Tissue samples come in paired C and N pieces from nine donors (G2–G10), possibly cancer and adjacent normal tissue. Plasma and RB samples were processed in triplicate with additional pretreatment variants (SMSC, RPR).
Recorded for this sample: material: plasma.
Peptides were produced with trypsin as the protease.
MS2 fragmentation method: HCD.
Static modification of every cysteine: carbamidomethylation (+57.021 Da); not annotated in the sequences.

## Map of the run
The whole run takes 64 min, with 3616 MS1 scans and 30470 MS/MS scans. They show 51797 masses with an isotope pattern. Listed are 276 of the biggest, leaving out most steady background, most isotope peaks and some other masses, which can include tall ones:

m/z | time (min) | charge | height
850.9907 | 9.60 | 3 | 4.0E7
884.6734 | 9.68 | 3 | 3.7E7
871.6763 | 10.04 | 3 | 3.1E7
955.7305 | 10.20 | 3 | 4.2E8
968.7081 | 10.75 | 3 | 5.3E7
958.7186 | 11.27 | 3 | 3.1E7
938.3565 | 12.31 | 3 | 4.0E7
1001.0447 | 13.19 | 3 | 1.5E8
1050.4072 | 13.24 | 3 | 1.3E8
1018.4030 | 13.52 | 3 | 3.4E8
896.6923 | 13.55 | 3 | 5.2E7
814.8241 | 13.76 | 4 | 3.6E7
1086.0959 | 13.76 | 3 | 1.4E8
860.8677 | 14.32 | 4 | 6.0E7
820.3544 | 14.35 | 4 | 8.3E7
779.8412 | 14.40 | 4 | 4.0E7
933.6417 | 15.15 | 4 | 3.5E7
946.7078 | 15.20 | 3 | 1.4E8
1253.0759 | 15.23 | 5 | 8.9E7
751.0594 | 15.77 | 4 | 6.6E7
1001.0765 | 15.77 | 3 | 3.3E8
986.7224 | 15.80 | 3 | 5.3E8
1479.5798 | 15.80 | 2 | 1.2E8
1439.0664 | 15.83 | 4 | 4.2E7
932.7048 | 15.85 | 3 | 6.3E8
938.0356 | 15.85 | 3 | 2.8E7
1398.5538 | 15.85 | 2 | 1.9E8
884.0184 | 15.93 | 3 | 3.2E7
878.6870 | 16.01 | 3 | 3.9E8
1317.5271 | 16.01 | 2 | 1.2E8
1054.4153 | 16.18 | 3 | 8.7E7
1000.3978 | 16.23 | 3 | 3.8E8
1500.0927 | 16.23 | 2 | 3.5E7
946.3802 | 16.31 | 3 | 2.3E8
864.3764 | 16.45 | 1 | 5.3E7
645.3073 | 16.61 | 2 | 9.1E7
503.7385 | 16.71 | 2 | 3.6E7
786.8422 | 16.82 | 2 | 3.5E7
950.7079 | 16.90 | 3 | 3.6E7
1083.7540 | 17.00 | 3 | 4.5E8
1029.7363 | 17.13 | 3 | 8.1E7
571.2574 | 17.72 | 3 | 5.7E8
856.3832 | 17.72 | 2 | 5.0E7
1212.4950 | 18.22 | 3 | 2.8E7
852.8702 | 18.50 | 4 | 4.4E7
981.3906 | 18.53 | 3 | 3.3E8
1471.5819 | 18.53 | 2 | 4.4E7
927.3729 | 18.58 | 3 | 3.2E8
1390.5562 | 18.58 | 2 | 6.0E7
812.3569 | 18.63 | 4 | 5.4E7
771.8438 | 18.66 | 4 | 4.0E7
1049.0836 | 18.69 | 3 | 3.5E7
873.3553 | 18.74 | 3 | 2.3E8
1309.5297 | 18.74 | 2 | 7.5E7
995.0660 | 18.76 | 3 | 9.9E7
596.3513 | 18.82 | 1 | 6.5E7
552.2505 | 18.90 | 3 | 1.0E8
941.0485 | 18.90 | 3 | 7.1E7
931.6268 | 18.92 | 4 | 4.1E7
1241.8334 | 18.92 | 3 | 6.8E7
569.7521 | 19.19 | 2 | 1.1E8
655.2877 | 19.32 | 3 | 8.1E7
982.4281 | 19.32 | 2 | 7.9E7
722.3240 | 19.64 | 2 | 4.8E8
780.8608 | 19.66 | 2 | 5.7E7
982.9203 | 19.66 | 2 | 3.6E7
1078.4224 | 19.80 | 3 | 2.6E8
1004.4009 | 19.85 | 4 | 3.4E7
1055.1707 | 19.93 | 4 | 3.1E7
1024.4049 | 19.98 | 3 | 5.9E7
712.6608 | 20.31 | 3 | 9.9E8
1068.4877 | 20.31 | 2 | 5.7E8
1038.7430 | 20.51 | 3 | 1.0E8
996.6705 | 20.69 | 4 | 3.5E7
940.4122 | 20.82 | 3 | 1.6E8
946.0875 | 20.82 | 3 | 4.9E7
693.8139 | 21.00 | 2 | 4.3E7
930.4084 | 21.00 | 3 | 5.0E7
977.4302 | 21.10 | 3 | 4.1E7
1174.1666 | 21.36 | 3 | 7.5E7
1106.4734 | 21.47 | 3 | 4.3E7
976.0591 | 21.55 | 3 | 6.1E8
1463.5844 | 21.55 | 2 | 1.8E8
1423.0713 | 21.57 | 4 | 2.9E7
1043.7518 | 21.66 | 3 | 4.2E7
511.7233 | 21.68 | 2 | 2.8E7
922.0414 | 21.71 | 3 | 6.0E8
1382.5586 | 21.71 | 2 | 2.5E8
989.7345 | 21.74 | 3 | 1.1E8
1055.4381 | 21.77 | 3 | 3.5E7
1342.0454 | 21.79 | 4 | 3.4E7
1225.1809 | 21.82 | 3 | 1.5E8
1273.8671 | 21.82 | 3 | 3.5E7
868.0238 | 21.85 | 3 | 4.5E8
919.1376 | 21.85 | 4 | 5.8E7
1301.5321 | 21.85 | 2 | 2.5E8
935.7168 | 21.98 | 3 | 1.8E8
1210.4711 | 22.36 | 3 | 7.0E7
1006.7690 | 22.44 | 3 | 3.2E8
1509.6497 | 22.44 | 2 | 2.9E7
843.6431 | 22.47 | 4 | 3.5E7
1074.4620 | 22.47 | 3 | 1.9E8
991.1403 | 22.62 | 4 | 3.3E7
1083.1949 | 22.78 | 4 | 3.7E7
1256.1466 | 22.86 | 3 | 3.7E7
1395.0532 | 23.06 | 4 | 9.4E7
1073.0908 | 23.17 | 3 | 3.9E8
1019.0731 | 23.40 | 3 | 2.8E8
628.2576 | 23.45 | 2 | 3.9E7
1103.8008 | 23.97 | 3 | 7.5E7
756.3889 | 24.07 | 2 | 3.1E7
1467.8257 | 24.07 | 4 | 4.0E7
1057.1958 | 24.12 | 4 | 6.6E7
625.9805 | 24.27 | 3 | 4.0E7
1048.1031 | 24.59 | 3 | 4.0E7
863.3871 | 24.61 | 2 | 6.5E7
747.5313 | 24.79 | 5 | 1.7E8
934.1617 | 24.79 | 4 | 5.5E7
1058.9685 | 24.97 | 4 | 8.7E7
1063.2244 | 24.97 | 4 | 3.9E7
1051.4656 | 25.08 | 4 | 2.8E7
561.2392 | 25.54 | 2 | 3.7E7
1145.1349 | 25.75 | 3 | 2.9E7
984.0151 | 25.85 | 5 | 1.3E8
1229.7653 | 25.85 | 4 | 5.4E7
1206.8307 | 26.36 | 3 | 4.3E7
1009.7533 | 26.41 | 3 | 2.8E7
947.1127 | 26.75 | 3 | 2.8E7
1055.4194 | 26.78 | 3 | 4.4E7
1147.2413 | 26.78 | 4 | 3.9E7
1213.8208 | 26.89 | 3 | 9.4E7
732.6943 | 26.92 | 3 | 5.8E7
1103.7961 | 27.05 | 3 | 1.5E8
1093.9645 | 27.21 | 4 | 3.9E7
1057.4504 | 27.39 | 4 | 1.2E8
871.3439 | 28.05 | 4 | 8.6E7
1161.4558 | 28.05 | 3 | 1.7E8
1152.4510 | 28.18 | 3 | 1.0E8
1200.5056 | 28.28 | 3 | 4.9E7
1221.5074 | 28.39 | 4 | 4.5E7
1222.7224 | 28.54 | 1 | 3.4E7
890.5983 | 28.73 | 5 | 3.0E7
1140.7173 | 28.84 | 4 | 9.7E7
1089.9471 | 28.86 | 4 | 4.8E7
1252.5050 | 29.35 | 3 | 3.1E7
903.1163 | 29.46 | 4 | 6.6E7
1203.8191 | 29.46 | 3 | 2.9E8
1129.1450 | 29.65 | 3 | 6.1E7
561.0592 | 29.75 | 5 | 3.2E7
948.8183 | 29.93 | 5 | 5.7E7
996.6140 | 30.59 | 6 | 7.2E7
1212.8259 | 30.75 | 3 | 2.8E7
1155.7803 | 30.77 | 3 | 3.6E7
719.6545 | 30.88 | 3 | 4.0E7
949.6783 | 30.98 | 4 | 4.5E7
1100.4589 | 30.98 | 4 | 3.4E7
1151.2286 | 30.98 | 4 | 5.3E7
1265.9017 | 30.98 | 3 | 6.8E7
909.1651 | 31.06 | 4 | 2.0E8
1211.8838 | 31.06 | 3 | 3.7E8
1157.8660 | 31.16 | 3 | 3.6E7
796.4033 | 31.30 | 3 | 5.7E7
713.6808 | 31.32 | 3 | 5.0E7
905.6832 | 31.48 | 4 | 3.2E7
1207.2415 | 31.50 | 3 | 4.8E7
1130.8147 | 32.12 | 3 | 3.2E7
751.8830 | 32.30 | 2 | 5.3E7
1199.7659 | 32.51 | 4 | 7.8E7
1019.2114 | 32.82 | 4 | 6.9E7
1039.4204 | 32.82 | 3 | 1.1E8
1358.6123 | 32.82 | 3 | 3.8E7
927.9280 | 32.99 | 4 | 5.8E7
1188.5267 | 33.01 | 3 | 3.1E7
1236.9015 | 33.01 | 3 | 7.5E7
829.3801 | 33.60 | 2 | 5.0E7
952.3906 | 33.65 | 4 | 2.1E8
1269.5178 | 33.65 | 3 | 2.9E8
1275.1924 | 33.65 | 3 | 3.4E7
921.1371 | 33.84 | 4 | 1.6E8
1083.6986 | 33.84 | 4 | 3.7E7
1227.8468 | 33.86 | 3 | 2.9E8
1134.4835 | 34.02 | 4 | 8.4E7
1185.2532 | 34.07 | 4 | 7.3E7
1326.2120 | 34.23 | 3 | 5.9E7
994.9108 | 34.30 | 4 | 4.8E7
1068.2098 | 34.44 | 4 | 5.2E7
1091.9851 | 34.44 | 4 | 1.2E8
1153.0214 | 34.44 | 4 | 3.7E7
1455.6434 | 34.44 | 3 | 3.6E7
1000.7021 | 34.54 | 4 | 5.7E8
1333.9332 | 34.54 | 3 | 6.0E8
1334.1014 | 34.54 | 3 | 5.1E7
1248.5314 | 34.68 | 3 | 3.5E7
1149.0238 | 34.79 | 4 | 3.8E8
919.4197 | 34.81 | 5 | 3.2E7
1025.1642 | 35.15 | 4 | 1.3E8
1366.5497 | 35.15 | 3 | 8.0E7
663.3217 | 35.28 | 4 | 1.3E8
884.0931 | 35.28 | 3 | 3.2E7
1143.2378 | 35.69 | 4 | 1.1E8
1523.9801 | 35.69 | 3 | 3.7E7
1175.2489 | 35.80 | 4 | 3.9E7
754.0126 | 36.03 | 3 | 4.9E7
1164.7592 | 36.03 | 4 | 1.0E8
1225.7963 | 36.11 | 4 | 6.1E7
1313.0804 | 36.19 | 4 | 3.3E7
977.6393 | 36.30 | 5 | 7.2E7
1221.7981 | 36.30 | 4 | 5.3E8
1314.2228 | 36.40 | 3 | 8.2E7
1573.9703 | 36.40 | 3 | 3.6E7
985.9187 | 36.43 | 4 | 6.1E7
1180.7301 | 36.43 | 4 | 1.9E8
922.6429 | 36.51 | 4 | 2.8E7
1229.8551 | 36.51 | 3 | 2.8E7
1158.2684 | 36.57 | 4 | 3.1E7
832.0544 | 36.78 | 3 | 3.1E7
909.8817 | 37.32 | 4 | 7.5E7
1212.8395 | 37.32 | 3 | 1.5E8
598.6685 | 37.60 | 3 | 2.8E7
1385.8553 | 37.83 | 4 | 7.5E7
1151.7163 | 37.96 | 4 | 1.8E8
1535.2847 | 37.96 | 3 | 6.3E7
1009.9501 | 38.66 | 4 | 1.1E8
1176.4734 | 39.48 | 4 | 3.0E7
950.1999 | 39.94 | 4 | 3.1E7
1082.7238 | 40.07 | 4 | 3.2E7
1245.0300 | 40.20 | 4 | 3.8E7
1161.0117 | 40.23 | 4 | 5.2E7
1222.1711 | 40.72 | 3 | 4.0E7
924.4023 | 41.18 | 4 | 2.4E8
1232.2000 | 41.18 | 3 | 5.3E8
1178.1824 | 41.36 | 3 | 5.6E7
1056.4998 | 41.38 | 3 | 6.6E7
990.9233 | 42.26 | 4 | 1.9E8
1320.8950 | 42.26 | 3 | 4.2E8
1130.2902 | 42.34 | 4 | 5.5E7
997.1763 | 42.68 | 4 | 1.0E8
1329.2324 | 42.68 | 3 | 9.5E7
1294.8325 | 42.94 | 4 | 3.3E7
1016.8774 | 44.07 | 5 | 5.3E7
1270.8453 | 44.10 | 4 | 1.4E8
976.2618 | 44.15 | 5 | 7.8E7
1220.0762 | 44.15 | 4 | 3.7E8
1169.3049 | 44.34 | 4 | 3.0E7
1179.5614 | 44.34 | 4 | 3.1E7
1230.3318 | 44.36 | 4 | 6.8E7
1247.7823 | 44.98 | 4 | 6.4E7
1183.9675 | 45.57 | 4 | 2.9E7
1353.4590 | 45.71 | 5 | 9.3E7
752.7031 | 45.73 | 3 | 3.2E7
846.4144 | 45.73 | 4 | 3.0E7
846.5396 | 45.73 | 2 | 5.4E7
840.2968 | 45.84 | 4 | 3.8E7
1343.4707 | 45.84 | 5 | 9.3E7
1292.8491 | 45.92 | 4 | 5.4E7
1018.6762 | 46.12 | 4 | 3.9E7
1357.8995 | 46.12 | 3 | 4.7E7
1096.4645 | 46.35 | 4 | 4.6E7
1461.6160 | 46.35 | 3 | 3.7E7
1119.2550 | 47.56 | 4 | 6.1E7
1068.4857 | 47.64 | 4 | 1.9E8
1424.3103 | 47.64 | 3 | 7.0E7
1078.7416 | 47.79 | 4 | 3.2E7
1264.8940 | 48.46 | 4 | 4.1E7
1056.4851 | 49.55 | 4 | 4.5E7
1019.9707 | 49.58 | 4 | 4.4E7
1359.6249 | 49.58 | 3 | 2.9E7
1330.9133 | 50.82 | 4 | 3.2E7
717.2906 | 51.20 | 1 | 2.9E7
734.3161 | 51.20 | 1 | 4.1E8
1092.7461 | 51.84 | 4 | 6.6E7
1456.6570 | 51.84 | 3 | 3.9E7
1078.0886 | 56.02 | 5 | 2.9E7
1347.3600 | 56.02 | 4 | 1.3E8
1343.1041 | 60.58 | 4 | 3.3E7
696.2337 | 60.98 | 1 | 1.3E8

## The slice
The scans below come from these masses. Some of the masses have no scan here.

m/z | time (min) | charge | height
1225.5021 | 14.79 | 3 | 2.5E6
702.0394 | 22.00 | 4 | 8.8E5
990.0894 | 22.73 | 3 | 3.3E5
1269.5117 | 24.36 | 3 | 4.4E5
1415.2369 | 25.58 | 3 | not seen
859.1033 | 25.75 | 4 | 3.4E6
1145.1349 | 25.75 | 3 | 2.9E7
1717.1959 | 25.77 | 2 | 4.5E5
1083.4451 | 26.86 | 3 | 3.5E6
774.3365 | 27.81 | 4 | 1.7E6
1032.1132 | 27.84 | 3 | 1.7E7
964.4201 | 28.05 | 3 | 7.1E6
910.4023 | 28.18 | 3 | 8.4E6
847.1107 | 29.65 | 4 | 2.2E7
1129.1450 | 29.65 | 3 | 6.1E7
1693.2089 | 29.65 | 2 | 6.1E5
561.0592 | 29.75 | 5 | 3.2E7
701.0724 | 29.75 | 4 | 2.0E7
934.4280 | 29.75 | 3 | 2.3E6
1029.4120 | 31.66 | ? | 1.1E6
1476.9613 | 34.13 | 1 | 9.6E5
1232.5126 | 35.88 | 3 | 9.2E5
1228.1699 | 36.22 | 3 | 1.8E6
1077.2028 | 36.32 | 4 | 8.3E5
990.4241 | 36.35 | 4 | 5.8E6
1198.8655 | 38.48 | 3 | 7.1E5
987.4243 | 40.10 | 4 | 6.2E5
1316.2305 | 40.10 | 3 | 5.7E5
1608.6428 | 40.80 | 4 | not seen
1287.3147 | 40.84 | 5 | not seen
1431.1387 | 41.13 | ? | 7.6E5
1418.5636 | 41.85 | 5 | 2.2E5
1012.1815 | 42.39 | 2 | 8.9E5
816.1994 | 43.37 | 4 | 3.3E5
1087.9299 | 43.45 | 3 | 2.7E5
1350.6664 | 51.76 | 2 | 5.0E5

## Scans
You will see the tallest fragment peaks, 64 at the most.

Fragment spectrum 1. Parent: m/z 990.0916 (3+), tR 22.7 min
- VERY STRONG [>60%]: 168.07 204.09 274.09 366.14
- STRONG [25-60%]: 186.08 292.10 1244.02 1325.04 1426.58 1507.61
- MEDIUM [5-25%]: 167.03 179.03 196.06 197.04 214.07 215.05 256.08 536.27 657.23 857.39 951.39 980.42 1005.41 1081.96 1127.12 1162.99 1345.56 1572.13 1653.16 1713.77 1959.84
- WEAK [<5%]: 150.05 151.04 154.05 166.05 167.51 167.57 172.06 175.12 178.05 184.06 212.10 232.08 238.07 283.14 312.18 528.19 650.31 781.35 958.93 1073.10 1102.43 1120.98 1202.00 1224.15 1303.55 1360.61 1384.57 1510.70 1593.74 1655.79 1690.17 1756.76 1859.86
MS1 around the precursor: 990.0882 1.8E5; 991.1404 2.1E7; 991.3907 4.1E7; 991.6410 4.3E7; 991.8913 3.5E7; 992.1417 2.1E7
Potential peptides: not identified

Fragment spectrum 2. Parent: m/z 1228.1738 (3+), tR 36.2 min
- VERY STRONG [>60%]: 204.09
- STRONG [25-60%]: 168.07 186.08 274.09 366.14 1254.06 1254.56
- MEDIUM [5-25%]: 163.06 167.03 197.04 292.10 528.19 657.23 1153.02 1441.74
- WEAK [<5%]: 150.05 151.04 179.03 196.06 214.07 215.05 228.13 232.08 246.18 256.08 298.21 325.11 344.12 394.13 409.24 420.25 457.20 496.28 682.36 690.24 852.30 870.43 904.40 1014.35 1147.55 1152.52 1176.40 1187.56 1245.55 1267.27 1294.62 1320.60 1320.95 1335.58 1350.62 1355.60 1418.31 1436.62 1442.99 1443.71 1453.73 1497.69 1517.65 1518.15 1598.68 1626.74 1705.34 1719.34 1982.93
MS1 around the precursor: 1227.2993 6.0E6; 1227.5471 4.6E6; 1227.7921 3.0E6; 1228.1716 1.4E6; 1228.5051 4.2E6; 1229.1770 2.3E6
Potential peptides:
- INNDFNYEFYNSTWSYVK carrying about 1378 Da of N-glycan of unsettled composition (0.90)
Interpreted peaks: y2 246.18; y3 409.24; y4 496.28; y5 682.36; y7 870.43; y9 1147.55; y10 1294.62; b2 228.13; b4 457.20; ox HexNAc-2H2O 168.07; ox HexNAc-H2O 186.08; ox HexNAc 204.09; ox HexHexNAc 366.14; ox Hex2HexNAc 528.19; Y0++ 1152.52; Y1++ 1254.06; Y2++ 1355.60; Y3++ 1436.62; Y4++ 1517.65; Y5++ 1598.68; NND internal 344.12; Y0++ isotope 1153.02; Y1++ isotope 1254.56; Y4++ isotope 1518.15

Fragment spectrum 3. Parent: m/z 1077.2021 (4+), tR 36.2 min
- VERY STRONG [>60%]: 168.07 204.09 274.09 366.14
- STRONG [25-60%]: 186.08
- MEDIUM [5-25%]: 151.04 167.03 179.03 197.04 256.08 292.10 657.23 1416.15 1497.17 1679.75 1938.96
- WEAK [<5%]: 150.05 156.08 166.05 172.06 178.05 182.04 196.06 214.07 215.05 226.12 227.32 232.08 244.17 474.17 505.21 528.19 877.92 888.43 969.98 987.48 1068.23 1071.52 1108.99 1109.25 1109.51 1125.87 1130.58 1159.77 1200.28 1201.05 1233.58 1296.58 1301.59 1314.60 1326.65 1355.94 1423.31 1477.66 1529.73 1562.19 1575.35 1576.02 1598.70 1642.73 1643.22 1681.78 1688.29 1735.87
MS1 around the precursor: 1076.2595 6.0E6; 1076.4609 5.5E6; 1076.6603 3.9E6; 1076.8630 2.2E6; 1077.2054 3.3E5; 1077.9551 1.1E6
Potential peptides:
- ALPQPQN(HexNAc5Hex6NeuAc2)VTSLLGCTH (0.90)
Interpreted peaks: y1 156.08; y4 474.17; y8 888.43; y9 987.48; y12 1326.65; ox HexNAc-2H2O 168.07; ox HexNAc-H2O 186.08; ox HexNAc 204.09; ox NeuAc-H2O 274.09; ox NeuAc 292.10; ox HexHexNAc 366.14; ox Hex2HexNAc 528.19; ox HexHexNAcNeuAc 657.23; Y1++ 969.98; Y2++ 1071.52; Y4++ 1233.58; Y5++ 1314.60; Y0 1735.87; Y1 1938.96; PQ internal 226.12

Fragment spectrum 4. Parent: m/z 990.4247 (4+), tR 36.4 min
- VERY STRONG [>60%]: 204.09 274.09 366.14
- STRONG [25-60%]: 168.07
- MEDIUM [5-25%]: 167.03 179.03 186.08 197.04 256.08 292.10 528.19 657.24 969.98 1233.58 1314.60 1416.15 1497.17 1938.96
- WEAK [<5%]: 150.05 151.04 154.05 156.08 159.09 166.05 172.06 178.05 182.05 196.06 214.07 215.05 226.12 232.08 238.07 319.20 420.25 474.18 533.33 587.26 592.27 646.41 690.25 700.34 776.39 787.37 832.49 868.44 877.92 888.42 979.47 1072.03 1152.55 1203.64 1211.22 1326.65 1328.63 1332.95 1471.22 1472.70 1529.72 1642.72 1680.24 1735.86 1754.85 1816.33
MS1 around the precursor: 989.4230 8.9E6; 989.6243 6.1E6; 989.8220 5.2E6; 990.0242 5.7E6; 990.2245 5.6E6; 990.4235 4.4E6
Potential peptides:
- ALPQPQNVTSLLGCTH carrying about 2223 Da of N-glycan of unsettled composition (0.90)
Interpreted peaks: y1 156.08; y4 474.18; y5 587.26; y6 700.34; y7 787.37; y8 888.42; y12 1326.65; y14++ 776.39; ox HexNAc-2H2O 168.07; ox HexNAc-H2O 186.08; ox HexNAc 204.09; ox HexHexNAc 366.14; ox Hex2HexNAc 528.19; Y0++ 868.44; Y1++ 969.98; Y3++ 1152.55; Y4++ 1233.58; Y5++ 1314.60; Y1 1938.96; PQ internal 226.12

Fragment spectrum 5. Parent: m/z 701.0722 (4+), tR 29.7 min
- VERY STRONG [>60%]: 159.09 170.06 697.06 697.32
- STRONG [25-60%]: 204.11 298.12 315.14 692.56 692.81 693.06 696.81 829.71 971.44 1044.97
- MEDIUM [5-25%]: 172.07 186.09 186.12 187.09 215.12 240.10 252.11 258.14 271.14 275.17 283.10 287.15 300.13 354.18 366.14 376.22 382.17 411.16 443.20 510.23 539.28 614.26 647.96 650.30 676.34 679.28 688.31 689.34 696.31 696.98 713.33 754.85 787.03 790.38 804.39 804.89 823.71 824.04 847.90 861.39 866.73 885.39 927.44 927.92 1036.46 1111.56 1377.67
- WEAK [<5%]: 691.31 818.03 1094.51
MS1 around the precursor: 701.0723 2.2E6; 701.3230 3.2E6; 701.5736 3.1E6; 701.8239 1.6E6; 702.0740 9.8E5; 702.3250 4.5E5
Potential peptides:
- WQQGNVFSCSVMHEALHNHYTQK (0.99)
Interpreted peaks: y2 275.17; y3 376.22; y4 539.28; y5 676.34; y6 790.38; y7 927.44; y9 1111.56; y11 1377.67; y11++ 689.34; y12++ 754.85; y13++ 804.39; y14++ 847.90; y15++ 927.92; y16++ 971.44; y16+++ 647.96; y17++ 1044.97; y17+++ 696.98; y18++ 1094.51; y20+++ 787.03; y21+++ 829.71; b2 315.14; b3 443.20; b5 614.26; b6 713.33; y2-NH3 258.14; y17-NH3++ 1036.46; b2-NH3 298.12; b6-NH3 696.31; a2 287.15; parent-NH3++++ 696.81; GN internal 172.07; QG internal 186.09; HN internal 252.11; GNV internal 271.14; QGN internal 300.13; immonium W 159.09; parent-NH3++++ isotope 697.06; parent-NH3++++ 2nd isotope 697.32; y13++ isotope 804.89

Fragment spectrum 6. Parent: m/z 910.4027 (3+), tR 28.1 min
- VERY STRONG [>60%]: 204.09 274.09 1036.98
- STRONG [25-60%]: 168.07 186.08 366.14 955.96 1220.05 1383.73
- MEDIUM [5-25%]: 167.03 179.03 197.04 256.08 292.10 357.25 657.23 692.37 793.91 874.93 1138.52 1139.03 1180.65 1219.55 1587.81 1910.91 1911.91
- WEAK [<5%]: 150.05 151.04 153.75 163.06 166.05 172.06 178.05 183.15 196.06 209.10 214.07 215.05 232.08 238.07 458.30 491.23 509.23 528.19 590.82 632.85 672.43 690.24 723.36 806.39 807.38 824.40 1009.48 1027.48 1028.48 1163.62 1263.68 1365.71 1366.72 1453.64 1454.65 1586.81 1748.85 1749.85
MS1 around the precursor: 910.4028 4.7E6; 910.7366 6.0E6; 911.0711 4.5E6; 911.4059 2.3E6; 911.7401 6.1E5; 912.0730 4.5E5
Potential peptides:
- HAN(HexNAc3Hex4NeuAc1)WTLTPLK (0.90)
Interpreted peaks: y3 357.25; y4 458.30; y6 672.43; b2 209.10; b4 509.23; b6 723.36; b7 824.40; b7-H2O 806.39; b7-NH3 807.38; ox HexNAc-2H2O 168.07; ox HexNAc-H2O 186.08; ox HexNAc 204.09; ox NeuAc-H2O 274.09; ox NeuAc 292.10; ox HexHexNAc 366.14; ox Hex2HexNAc 528.19; Y0++ 590.82; ox HexHexNAcNeuAc 657.23; Y1++ 692.37; Y2++ 793.91; Y3++ 874.93; Y4++ 955.96; Y5++ 1036.98; Y0 1180.65; Y1 1383.73; Y2 1586.81; Y3 1748.85; Y4 1910.91; Y2 isotope 1587.81; Y3 isotope 1749.85; Y4 isotope 1911.91

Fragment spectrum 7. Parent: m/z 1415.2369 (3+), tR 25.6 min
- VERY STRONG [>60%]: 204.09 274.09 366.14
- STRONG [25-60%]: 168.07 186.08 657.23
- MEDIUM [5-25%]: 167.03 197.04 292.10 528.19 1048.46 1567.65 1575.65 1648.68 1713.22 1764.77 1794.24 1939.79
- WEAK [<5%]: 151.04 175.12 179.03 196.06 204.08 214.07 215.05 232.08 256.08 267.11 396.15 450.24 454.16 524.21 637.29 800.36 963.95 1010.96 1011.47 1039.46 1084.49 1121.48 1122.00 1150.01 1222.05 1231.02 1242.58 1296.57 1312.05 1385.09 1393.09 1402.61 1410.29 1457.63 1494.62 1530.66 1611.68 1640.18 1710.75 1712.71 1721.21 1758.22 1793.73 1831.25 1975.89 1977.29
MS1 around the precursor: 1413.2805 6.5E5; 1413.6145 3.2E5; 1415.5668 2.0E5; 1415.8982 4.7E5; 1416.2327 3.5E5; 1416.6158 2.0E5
Potential peptides:
- EHEGAIYPDN(HexNAc4Hex5Fuc1NeuAc2)TTDFQR (0.90)
Interpreted peaks: y1 175.12; y3 450.24; b2 267.11; b3 396.15; b5 524.21; b6 637.29; b7 800.36; ox HexNAc-2H2O 168.07; ox HexNAc-H2O 186.08; ox HexNAc 204.09; ox NeuAc-H2O 274.09; ox NeuAc 292.10; ox HexHexNAc 366.14; ox Hex2HexNAc 528.19; ox HexHexNAcNeuAc 657.23; Y1++ 1048.46; Y1+Fuc++ 1121.48; Y2++ 1150.01; Y3++ 1231.02; Y4++ 1312.05; Y5++ 1393.09

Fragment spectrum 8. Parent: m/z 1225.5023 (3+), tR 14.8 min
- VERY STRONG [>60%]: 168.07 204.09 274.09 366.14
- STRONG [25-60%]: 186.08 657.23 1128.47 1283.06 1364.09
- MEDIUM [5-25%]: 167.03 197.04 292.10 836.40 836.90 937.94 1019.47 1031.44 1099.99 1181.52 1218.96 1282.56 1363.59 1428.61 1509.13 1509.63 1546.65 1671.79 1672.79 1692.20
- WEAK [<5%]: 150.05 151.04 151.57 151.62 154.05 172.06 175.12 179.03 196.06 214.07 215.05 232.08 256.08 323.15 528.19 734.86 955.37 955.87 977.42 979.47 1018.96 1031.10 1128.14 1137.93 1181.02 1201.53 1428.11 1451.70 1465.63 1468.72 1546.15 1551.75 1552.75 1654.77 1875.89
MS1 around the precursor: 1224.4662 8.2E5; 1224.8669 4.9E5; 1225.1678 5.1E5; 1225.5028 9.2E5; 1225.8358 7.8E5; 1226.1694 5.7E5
Potential peptides: not identified

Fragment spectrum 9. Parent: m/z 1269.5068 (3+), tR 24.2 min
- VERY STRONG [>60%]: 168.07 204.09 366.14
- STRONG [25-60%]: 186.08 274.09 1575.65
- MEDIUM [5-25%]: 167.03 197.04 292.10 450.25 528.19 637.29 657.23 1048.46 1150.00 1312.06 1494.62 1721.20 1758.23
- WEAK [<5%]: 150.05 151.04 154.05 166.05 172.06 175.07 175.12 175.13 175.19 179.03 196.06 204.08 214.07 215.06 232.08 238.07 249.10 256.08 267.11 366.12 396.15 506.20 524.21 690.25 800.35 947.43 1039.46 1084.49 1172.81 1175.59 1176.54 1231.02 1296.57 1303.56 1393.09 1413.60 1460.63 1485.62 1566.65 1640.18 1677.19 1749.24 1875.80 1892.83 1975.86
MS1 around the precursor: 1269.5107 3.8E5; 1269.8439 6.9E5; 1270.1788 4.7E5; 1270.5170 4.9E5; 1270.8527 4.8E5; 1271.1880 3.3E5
Potential peptides:
- EHEGAIYPDN(HexNAc4Hex5NeuAc1)TTDFQR (0.90)
Interpreted peaks: y1 175.12; y3 450.25; b2 267.11; b3 396.15; b5 524.21; b6 637.29; b7 800.35; b2-H2O 249.10; b5-H2O 506.20; ox HexNAc-2H2O 168.07; ox HexNAc-H2O 186.08; ox HexNAc 204.09; ox NeuAc-H2O 274.09; ox NeuAc 292.10; ox HexHexNAc 366.14; ox Hex2HexNAc 528.19; ox HexHexNAcNeuAc 657.23; Y1++ 1048.46; Y2++ 1150.00; Y3++ 1231.02; Y4++ 1312.06; Y5++ 1393.09; Y0 1892.83

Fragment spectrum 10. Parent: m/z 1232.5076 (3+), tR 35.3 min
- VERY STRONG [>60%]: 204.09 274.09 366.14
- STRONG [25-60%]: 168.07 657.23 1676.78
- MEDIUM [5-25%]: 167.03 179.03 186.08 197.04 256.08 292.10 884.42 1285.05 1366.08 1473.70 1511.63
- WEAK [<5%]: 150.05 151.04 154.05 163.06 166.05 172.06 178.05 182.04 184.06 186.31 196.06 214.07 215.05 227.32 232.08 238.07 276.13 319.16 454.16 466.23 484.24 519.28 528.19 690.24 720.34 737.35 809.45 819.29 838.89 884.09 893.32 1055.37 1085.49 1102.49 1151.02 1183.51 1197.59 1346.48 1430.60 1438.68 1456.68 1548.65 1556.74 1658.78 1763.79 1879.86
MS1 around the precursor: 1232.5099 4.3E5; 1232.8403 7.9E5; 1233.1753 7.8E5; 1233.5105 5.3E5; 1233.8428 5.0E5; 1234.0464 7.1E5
Potential peptides:
- GAFISNFSMTVDGK carrying about 2222 Da of N-glycan of unsettled composition (0.90)
Interpreted peaks: y3 319.16; y5 519.28; y8 884.42; y10 1085.49; b3 276.13; b7 737.35; b7-NH3 720.34; ox HexNAc-2H2O 168.07; ox HexNAc-H2O 186.08; ox HexNAc 204.09; ox NeuAc-H2O 274.09; ox NeuAc 292.10; ox HexHexNAc 366.14; ox Hex2HexNAc 528.19; ox HexHexNAcNeuAc 657.23; Y1++ 838.89; Y4++ 1102.49; Y5++ 1183.51; Y0 1473.70; Y1 1676.78; Y2 1879.86

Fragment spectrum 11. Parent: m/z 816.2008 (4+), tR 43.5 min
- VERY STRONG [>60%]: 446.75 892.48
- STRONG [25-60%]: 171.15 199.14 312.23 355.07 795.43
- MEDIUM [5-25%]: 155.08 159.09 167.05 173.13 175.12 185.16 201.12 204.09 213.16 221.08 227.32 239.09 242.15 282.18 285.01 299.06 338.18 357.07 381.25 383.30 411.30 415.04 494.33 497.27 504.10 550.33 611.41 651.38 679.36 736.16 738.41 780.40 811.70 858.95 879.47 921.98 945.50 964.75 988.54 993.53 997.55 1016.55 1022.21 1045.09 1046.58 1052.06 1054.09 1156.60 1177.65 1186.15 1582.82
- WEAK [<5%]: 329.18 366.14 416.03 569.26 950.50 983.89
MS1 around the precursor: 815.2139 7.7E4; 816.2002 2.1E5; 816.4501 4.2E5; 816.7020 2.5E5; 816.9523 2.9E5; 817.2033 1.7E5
Potential peptides:
- VVLVSLQSGYLFIQTDKTIYTPGSTVLYR (0.99)
Interpreted peaks: y1 175.12; y2 338.18; y4 550.33; y5 651.38; y6 738.41; y7 795.43; y8 892.48; y8++ 446.75; y9 993.53; y9++ 497.27; y10 1156.60; y16++ 921.98; y18++ 1052.06; b2 199.14; b3 312.23; b4 411.30; b6 611.41; b10 1046.58; b18-NH3++ 988.54; b19-NH3++ 1045.09; a2 171.15; a4 383.30; parent-H2O++++ 811.70; PG internal 155.08; SL-CO internal 173.13; VL-CO internal 185.16; SL internal 201.12; VL internal 213.16; LQ internal 242.15

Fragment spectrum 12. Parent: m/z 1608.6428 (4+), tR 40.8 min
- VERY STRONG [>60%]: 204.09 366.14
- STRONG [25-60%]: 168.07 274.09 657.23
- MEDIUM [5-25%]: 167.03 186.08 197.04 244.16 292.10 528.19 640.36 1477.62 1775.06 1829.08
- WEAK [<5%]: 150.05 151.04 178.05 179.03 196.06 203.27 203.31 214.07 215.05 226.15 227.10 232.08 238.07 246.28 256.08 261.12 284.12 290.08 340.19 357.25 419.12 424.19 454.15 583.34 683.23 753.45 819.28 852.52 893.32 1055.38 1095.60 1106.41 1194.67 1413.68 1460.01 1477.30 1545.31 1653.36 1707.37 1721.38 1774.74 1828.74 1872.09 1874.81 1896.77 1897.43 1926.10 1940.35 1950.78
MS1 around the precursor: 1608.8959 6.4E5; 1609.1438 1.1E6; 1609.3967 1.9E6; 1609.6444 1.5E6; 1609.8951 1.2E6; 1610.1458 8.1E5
Potential peptides: no reliable match

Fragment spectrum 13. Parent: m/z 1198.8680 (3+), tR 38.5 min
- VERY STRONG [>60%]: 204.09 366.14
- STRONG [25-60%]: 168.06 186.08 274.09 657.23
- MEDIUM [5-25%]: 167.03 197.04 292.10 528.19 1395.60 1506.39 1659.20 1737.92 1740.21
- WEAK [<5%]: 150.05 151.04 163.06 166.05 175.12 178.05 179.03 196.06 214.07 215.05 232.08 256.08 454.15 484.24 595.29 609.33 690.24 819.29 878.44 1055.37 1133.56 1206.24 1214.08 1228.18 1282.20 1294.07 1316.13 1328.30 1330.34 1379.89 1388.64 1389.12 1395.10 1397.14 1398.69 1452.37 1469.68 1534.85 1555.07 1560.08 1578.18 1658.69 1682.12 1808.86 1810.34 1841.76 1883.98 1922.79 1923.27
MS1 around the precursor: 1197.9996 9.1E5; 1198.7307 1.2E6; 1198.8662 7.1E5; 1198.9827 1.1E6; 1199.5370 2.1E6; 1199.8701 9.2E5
Potential peptides: none found

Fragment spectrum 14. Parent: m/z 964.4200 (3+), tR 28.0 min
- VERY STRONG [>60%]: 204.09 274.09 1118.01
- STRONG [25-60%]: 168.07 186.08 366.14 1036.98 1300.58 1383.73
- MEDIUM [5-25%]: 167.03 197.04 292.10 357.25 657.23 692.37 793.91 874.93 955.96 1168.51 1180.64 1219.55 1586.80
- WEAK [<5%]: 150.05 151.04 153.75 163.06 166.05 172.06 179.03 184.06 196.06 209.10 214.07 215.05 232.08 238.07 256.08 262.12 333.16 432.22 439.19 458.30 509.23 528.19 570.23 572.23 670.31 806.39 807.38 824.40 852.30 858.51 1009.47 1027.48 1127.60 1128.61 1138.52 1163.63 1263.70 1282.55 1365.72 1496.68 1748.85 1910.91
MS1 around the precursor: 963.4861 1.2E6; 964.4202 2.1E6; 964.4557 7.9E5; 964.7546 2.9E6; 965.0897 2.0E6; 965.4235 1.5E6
Potential peptides:
- HAN(HexNAc3Hex5NeuAc1)WTLTPLK (0.90)
Interpreted peaks: y3 357.25; y4 458.30; y7 858.51; b2 209.10; b4 509.23; b7 824.40; b7-H2O 806.39; b7-NH3 807.38; ox HexNAc-2H2O 168.07; ox HexNAc-H2O 186.08; ox HexNAc 204.09; ox NeuAc-H2O 274.09; ox NeuAc 292.10; ox HexHexNAc 366.14; ox Hex2HexNAc 528.19; ox HexHexNAcNeuAc 657.23; Y1++ 692.37; Y2++ 793.91; Y3++ 874.93; Y4++ 955.96; Y5++ 1036.98; Y0 1180.64; Y1 1383.73; Y2 1586.80; Y3 1748.85; Y4 1910.91

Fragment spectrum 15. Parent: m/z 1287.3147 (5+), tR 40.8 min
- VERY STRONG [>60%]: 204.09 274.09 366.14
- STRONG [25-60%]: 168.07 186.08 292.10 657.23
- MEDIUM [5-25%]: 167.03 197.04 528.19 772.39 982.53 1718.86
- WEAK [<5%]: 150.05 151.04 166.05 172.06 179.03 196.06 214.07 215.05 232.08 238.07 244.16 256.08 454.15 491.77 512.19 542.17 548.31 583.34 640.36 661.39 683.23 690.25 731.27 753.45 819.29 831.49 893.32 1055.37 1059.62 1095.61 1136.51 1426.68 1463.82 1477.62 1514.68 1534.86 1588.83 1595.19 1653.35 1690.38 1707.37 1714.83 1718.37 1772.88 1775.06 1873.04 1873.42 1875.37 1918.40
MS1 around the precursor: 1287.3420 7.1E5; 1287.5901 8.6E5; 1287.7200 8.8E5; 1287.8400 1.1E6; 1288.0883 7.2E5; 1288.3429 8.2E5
Potential peptides: not identified

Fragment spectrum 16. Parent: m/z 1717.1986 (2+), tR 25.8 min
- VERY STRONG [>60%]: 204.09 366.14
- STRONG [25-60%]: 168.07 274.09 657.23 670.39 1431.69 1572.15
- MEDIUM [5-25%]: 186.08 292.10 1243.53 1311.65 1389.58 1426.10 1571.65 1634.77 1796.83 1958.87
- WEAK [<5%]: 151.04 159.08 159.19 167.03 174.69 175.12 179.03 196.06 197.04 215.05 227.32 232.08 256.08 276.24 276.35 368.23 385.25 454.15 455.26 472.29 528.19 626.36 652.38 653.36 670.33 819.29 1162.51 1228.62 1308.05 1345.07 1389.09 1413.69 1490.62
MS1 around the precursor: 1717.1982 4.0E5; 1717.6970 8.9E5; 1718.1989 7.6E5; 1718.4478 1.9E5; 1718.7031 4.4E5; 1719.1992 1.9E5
Potential peptides:
- EN(HexNAc4Hex5NeuAc2)ISDPTSPLR (0.90)
Interpreted peaks: y1 175.12; y3 385.25; y4 472.29; y6 670.39; y3-NH3 368.23; y4-NH3 455.26; y6-H2O 652.38; y6-NH3 653.36; ox HexNAc-2H2O 168.07; ox HexNAc-H2O 186.08; ox HexNAc 204.09; ox NeuAc-H2O 274.09; ox NeuAc 292.10; ox HexHexNAc 366.14; ox Hex2HexNAc 528.19; ox HexHexNAcNeuAc 657.23; Y0 1228.62; Y1 1431.69; Y2 1634.77; Y3 1796.83; Y4 1958.87

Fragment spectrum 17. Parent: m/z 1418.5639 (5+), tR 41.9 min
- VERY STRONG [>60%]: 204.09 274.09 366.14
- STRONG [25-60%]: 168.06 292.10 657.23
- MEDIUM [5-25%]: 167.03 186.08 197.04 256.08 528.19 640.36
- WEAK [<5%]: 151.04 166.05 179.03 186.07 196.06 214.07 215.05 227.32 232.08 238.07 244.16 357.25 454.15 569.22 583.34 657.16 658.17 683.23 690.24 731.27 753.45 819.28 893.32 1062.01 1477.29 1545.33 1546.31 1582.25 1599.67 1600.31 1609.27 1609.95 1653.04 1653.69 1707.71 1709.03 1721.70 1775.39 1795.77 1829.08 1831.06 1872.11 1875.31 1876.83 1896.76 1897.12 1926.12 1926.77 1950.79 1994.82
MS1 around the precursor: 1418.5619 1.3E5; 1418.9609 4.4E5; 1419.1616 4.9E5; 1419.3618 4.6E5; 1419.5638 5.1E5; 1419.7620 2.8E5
Potential peptides: unidentified

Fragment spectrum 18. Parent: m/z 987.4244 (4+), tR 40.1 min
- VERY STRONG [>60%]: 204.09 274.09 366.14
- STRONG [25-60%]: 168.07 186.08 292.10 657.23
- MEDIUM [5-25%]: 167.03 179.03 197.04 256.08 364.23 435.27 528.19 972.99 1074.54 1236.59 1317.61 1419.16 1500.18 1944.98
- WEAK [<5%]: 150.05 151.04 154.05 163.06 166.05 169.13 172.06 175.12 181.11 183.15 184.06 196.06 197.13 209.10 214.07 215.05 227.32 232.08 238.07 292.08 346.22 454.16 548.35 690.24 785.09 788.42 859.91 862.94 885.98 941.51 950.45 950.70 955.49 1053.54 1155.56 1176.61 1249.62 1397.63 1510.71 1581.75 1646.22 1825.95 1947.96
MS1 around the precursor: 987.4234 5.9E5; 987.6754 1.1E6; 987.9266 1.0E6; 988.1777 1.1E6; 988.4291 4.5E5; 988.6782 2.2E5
Potential peptides:
- LLHALGGDDFLGMLN(HexNAc4Hex5NeuAc2)R (0.90)
Interpreted peaks: y1 175.12; b3 364.23; b4 435.27; b5 548.35; b3-H2O 346.22; ox HexNAc-2H2O 168.07; ox HexNAc-H2O 186.08; ox HexNAc 204.09; ox NeuAc-H2O 274.09; ox NeuAc 292.10; ox HexHexNAc 366.14; ox Hex2HexNAc 528.19; ox HexHexNAcNeuAc 657.23; Y1++ 972.99; Y2++ 1074.54; Y3++ 1155.56; Y4++ 1236.59; Y5++ 1317.61; Y1 1944.98; HA-CO internal 181.11; HA internal 209.10

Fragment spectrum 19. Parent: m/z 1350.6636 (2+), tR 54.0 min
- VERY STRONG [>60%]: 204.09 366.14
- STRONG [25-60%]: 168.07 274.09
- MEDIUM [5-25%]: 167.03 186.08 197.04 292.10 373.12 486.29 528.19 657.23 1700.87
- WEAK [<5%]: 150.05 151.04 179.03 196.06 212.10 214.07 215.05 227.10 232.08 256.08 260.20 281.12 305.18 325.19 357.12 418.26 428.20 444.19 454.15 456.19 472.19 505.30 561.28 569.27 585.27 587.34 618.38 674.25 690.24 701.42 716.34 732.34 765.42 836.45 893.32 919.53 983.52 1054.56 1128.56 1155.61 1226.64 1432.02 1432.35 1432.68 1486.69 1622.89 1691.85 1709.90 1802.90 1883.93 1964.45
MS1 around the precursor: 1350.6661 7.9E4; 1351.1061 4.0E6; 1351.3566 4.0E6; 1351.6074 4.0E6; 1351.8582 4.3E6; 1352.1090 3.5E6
Potential peptides:
- S(ph)NSTNIFFSPVSIATAFAM(ox)LSLGTK (0.65)
- SNSTNIFFS(ph)PVSIATAFAM(ox)LSLGTK (0.15)
Interpreted peaks for the leading candidate: y3 305.18; y4 418.26; y5 505.30; y6 618.38; y7 765.42; y8 836.45; y9 983.52; y10 1054.56; y11 1155.61; y12 1226.64; y16 1622.89; y17 1709.90; y7-CH4SO 701.42; y9-CH4SO 919.53

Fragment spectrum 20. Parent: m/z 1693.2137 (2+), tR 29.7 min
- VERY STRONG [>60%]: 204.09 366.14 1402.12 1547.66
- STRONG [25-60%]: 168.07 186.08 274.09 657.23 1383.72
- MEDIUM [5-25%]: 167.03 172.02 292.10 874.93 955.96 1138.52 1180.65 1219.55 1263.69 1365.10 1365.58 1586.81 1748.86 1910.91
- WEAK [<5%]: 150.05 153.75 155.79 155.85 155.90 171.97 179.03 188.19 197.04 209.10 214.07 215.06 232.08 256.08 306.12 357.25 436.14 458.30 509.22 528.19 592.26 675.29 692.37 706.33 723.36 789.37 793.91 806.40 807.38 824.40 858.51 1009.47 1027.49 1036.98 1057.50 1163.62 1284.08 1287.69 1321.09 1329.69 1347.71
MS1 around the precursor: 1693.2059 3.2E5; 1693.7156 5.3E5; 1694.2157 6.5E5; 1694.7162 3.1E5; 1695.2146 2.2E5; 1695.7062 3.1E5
Potential peptides:
- HAN(HexNAc4Hex5NeuAc2)WTLTPLK (0.90)
Interpreted peaks: y3 357.25; y4 458.30; y7 858.51; b2 209.10; b4 509.22; b6 723.36; b7 824.40; b3-NH3 306.12; b5-H2O 592.26; b6-NH3 706.33; b7-H2O 806.40; b7-NH3 807.38; ox HexNAc-2H2O 168.07; ox HexNAc-H2O 186.08; ox HexNAc 204.09; ox NeuAc-H2O 274.09; ox NeuAc 292.10; ox HexHexNAc 366.14; ox Hex2HexNAc 528.19; ox HexHexNAcNeuAc 657.23; Y1++ 692.37; Y2++ 793.91; Y3++ 874.93; Y4++ 955.96; Y5++ 1036.98; Y0 1180.65; Y1 1383.72; Y2 1586.81; Y3 1748.86; Y4 1910.91

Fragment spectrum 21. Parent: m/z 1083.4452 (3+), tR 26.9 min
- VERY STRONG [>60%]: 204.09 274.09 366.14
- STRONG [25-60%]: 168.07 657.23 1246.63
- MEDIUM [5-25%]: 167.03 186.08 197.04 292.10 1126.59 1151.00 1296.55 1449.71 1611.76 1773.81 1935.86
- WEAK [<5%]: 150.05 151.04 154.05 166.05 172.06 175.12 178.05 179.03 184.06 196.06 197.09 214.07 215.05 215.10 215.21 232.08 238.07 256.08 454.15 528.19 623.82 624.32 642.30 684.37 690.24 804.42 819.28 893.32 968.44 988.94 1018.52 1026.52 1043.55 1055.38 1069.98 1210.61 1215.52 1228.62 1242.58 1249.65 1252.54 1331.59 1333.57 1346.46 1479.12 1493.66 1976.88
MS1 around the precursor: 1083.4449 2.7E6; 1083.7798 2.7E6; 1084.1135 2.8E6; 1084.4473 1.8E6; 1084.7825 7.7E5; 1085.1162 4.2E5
Potential peptides:
- LDVDQALN(HexNAc4Hex5NeuAc2)R (0.90)
Interpreted peaks: y1 175.12; b6 642.30; ox HexNAc-2H2O 168.07; ox HexNAc-H2O 186.08; ox HexNAc 204.09; ox NeuAc-H2O 274.09; ox NeuAc 292.10; ox HexHexNAc 366.14; ox Hex2HexNAc 528.19; Y1++ 623.82; ox HexHexNAcNeuAc 657.23; Y5++ 968.44; Y0 1043.55; Y1 1246.63; Y2 1449.71; Y3 1611.76; Y4 1773.81; Y5 1935.86; Y1++ isotope 624.32

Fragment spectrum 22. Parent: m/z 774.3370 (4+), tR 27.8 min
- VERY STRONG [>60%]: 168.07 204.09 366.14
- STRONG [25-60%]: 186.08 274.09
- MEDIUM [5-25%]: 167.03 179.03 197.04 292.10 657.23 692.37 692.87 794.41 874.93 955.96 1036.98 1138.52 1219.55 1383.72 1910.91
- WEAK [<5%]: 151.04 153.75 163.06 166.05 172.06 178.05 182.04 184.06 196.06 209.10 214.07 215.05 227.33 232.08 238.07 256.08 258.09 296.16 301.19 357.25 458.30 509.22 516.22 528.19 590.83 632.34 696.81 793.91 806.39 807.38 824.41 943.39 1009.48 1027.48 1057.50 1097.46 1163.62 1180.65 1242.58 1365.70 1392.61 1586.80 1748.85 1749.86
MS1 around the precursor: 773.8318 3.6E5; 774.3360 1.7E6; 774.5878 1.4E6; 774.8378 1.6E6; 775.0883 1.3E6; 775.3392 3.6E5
Potential peptides:
- HAN(HexNAc4Hex5NeuAc1)WTLTPLK (0.90)
Interpreted peaks: y3 357.25; y4 458.30; b2 209.10; b4 509.22; b7 824.41; b7-H2O 806.39; b7-NH3 807.38; ox HexNAc-2H2O 168.07; ox HexNAc-H2O 186.08; ox HexNAc 204.09; ox NeuAc-H2O 274.09; ox NeuAc 292.10; ox HexHexNAc 366.14; ox Hex2HexNAc 528.19; Y0++ 590.83; ox HexHexNAcNeuAc 657.23; Y1++ 692.37; Y2++ 793.91; Y3++ 874.93; Y4++ 955.96; Y5++ 1036.98; Y0 1180.65; Y1 1383.72; Y2 1586.80; Y3 1748.85; Y4 1910.91; Y1++ isotope 692.87; Y2++ isotope 794.41; Y3 isotope 1749.86

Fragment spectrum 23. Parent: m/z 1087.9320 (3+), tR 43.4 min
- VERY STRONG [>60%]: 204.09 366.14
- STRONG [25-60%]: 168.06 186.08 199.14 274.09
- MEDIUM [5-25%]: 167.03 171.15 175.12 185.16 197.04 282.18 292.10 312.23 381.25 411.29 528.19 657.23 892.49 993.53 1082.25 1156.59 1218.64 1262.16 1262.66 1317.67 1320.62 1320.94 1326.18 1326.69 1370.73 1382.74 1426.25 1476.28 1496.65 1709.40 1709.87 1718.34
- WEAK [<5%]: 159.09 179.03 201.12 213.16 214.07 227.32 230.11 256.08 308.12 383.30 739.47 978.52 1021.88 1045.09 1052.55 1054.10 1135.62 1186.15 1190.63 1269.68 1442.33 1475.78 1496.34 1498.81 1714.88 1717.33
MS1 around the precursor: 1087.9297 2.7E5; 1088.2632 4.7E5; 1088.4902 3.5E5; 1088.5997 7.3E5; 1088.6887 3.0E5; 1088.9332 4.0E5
Same neutral mass as scan 11, at another charge and at about the same time. Recurring here: scan 11's b2, b3, b4, y1, y8, y9 and y10.
Potential peptides:
- VVLVSLQSGYLFIQTDKTIYTPGSTVLYR (0.99)
Interpreted peaks: y1 175.12; y8 892.49; y9 993.53; y10 1156.59; y11 1269.68; y12 1370.73; y13 1498.81; y15 1714.88; y17++ 978.52; y21++ 1218.64; y22++ 1262.16; y23++ 1326.18; y24++ 1382.74; y25++ 1426.25; y26++ 1475.78; y27+++ 1021.88; b2 199.14; b3 312.23; b4 411.29; b7 739.47; y23-NH3++ 1317.67; b19-NH3++ 1045.09; a2 171.15; a4 383.30; parent-NH3+++ 1082.25; SGY internal 308.12; y22++ isotope 1262.66; y23++ isotope 1326.69; y26++ isotope 1476.28

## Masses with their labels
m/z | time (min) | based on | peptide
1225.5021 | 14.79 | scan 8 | not assigned
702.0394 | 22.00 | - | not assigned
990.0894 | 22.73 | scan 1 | not assigned
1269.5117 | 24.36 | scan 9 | EHEGAIYPDN(HexNAc4Hex5NeuAc1)TTDFQR
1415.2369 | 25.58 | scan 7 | EHEGAIYPDN(HexNAc4Hex5Fuc1NeuAc2)TTDFQR
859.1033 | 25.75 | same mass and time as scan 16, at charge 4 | EN(HexNAc4Hex5NeuAc2)ISDPTSPLR
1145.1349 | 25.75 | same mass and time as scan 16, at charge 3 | EN(HexNAc4Hex5NeuAc2)ISDPTSPLR
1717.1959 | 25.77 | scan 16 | EN(HexNAc4Hex5NeuAc2)ISDPTSPLR
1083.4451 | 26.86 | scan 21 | LDVDQALN(HexNAc4Hex5NeuAc2)R
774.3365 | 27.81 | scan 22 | HAN(HexNAc4Hex5NeuAc1)WTLTPLK
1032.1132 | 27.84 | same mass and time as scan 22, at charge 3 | HAN(HexNAc4Hex5NeuAc1)WTLTPLK
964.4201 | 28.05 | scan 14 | HAN(HexNAc3Hex5NeuAc1)WTLTPLK
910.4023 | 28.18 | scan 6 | HAN(HexNAc3Hex4NeuAc1)WTLTPLK
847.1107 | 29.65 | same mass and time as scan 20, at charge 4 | HAN(HexNAc4Hex5NeuAc2)WTLTPLK
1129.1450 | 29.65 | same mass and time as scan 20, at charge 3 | HAN(HexNAc4Hex5NeuAc2)WTLTPLK
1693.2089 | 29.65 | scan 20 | HAN(HexNAc4Hex5NeuAc2)WTLTPLK
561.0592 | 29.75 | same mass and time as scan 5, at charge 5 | WQQGNVFSCSVMHEALHNHYTQK
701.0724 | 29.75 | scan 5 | WQQGNVFSCSVMHEALHNHYTQK
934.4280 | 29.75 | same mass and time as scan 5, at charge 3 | WQQGNVFSCSVMHEALHNHYTQK
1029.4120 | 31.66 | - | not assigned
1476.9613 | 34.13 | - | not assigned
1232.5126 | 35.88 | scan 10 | GAFISNFSMTVDGK, glycosylated (about 2222 Da of glycan, composition uncertain)
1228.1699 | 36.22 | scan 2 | INNDFNYEFYNSTWSYVK carrying about 1378 Da of N-glycan of unsettled composition
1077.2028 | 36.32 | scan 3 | ALPQPQN(HexNAc5Hex6NeuAc2)VTSLLGCTH
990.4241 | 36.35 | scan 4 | ALPQPQNVTSLLGCTH plus an N-glycan near 2223 Da; its composition is open
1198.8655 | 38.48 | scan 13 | not assigned
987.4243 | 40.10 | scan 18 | LLHALGGDDFLGMLN(HexNAc4Hex5NeuAc2)R
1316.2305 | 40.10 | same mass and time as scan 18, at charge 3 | LLHALGGDDFLGMLN(HexNAc4Hex5NeuAc2)R
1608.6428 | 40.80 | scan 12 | not assigned
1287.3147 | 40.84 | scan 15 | not assigned
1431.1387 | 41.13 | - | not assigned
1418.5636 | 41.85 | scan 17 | not assigned
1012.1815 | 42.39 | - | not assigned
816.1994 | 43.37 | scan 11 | VVLVSLQSGYLFIQTDKTIYTPGSTVLYR
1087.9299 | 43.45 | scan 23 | VVLVSLQSGYLFIQTDKTIYTPGSTVLYR
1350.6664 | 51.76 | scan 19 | S(ph)NSTNIFFSPVSIATAFAM(ox)LSLGTK (site uncertain)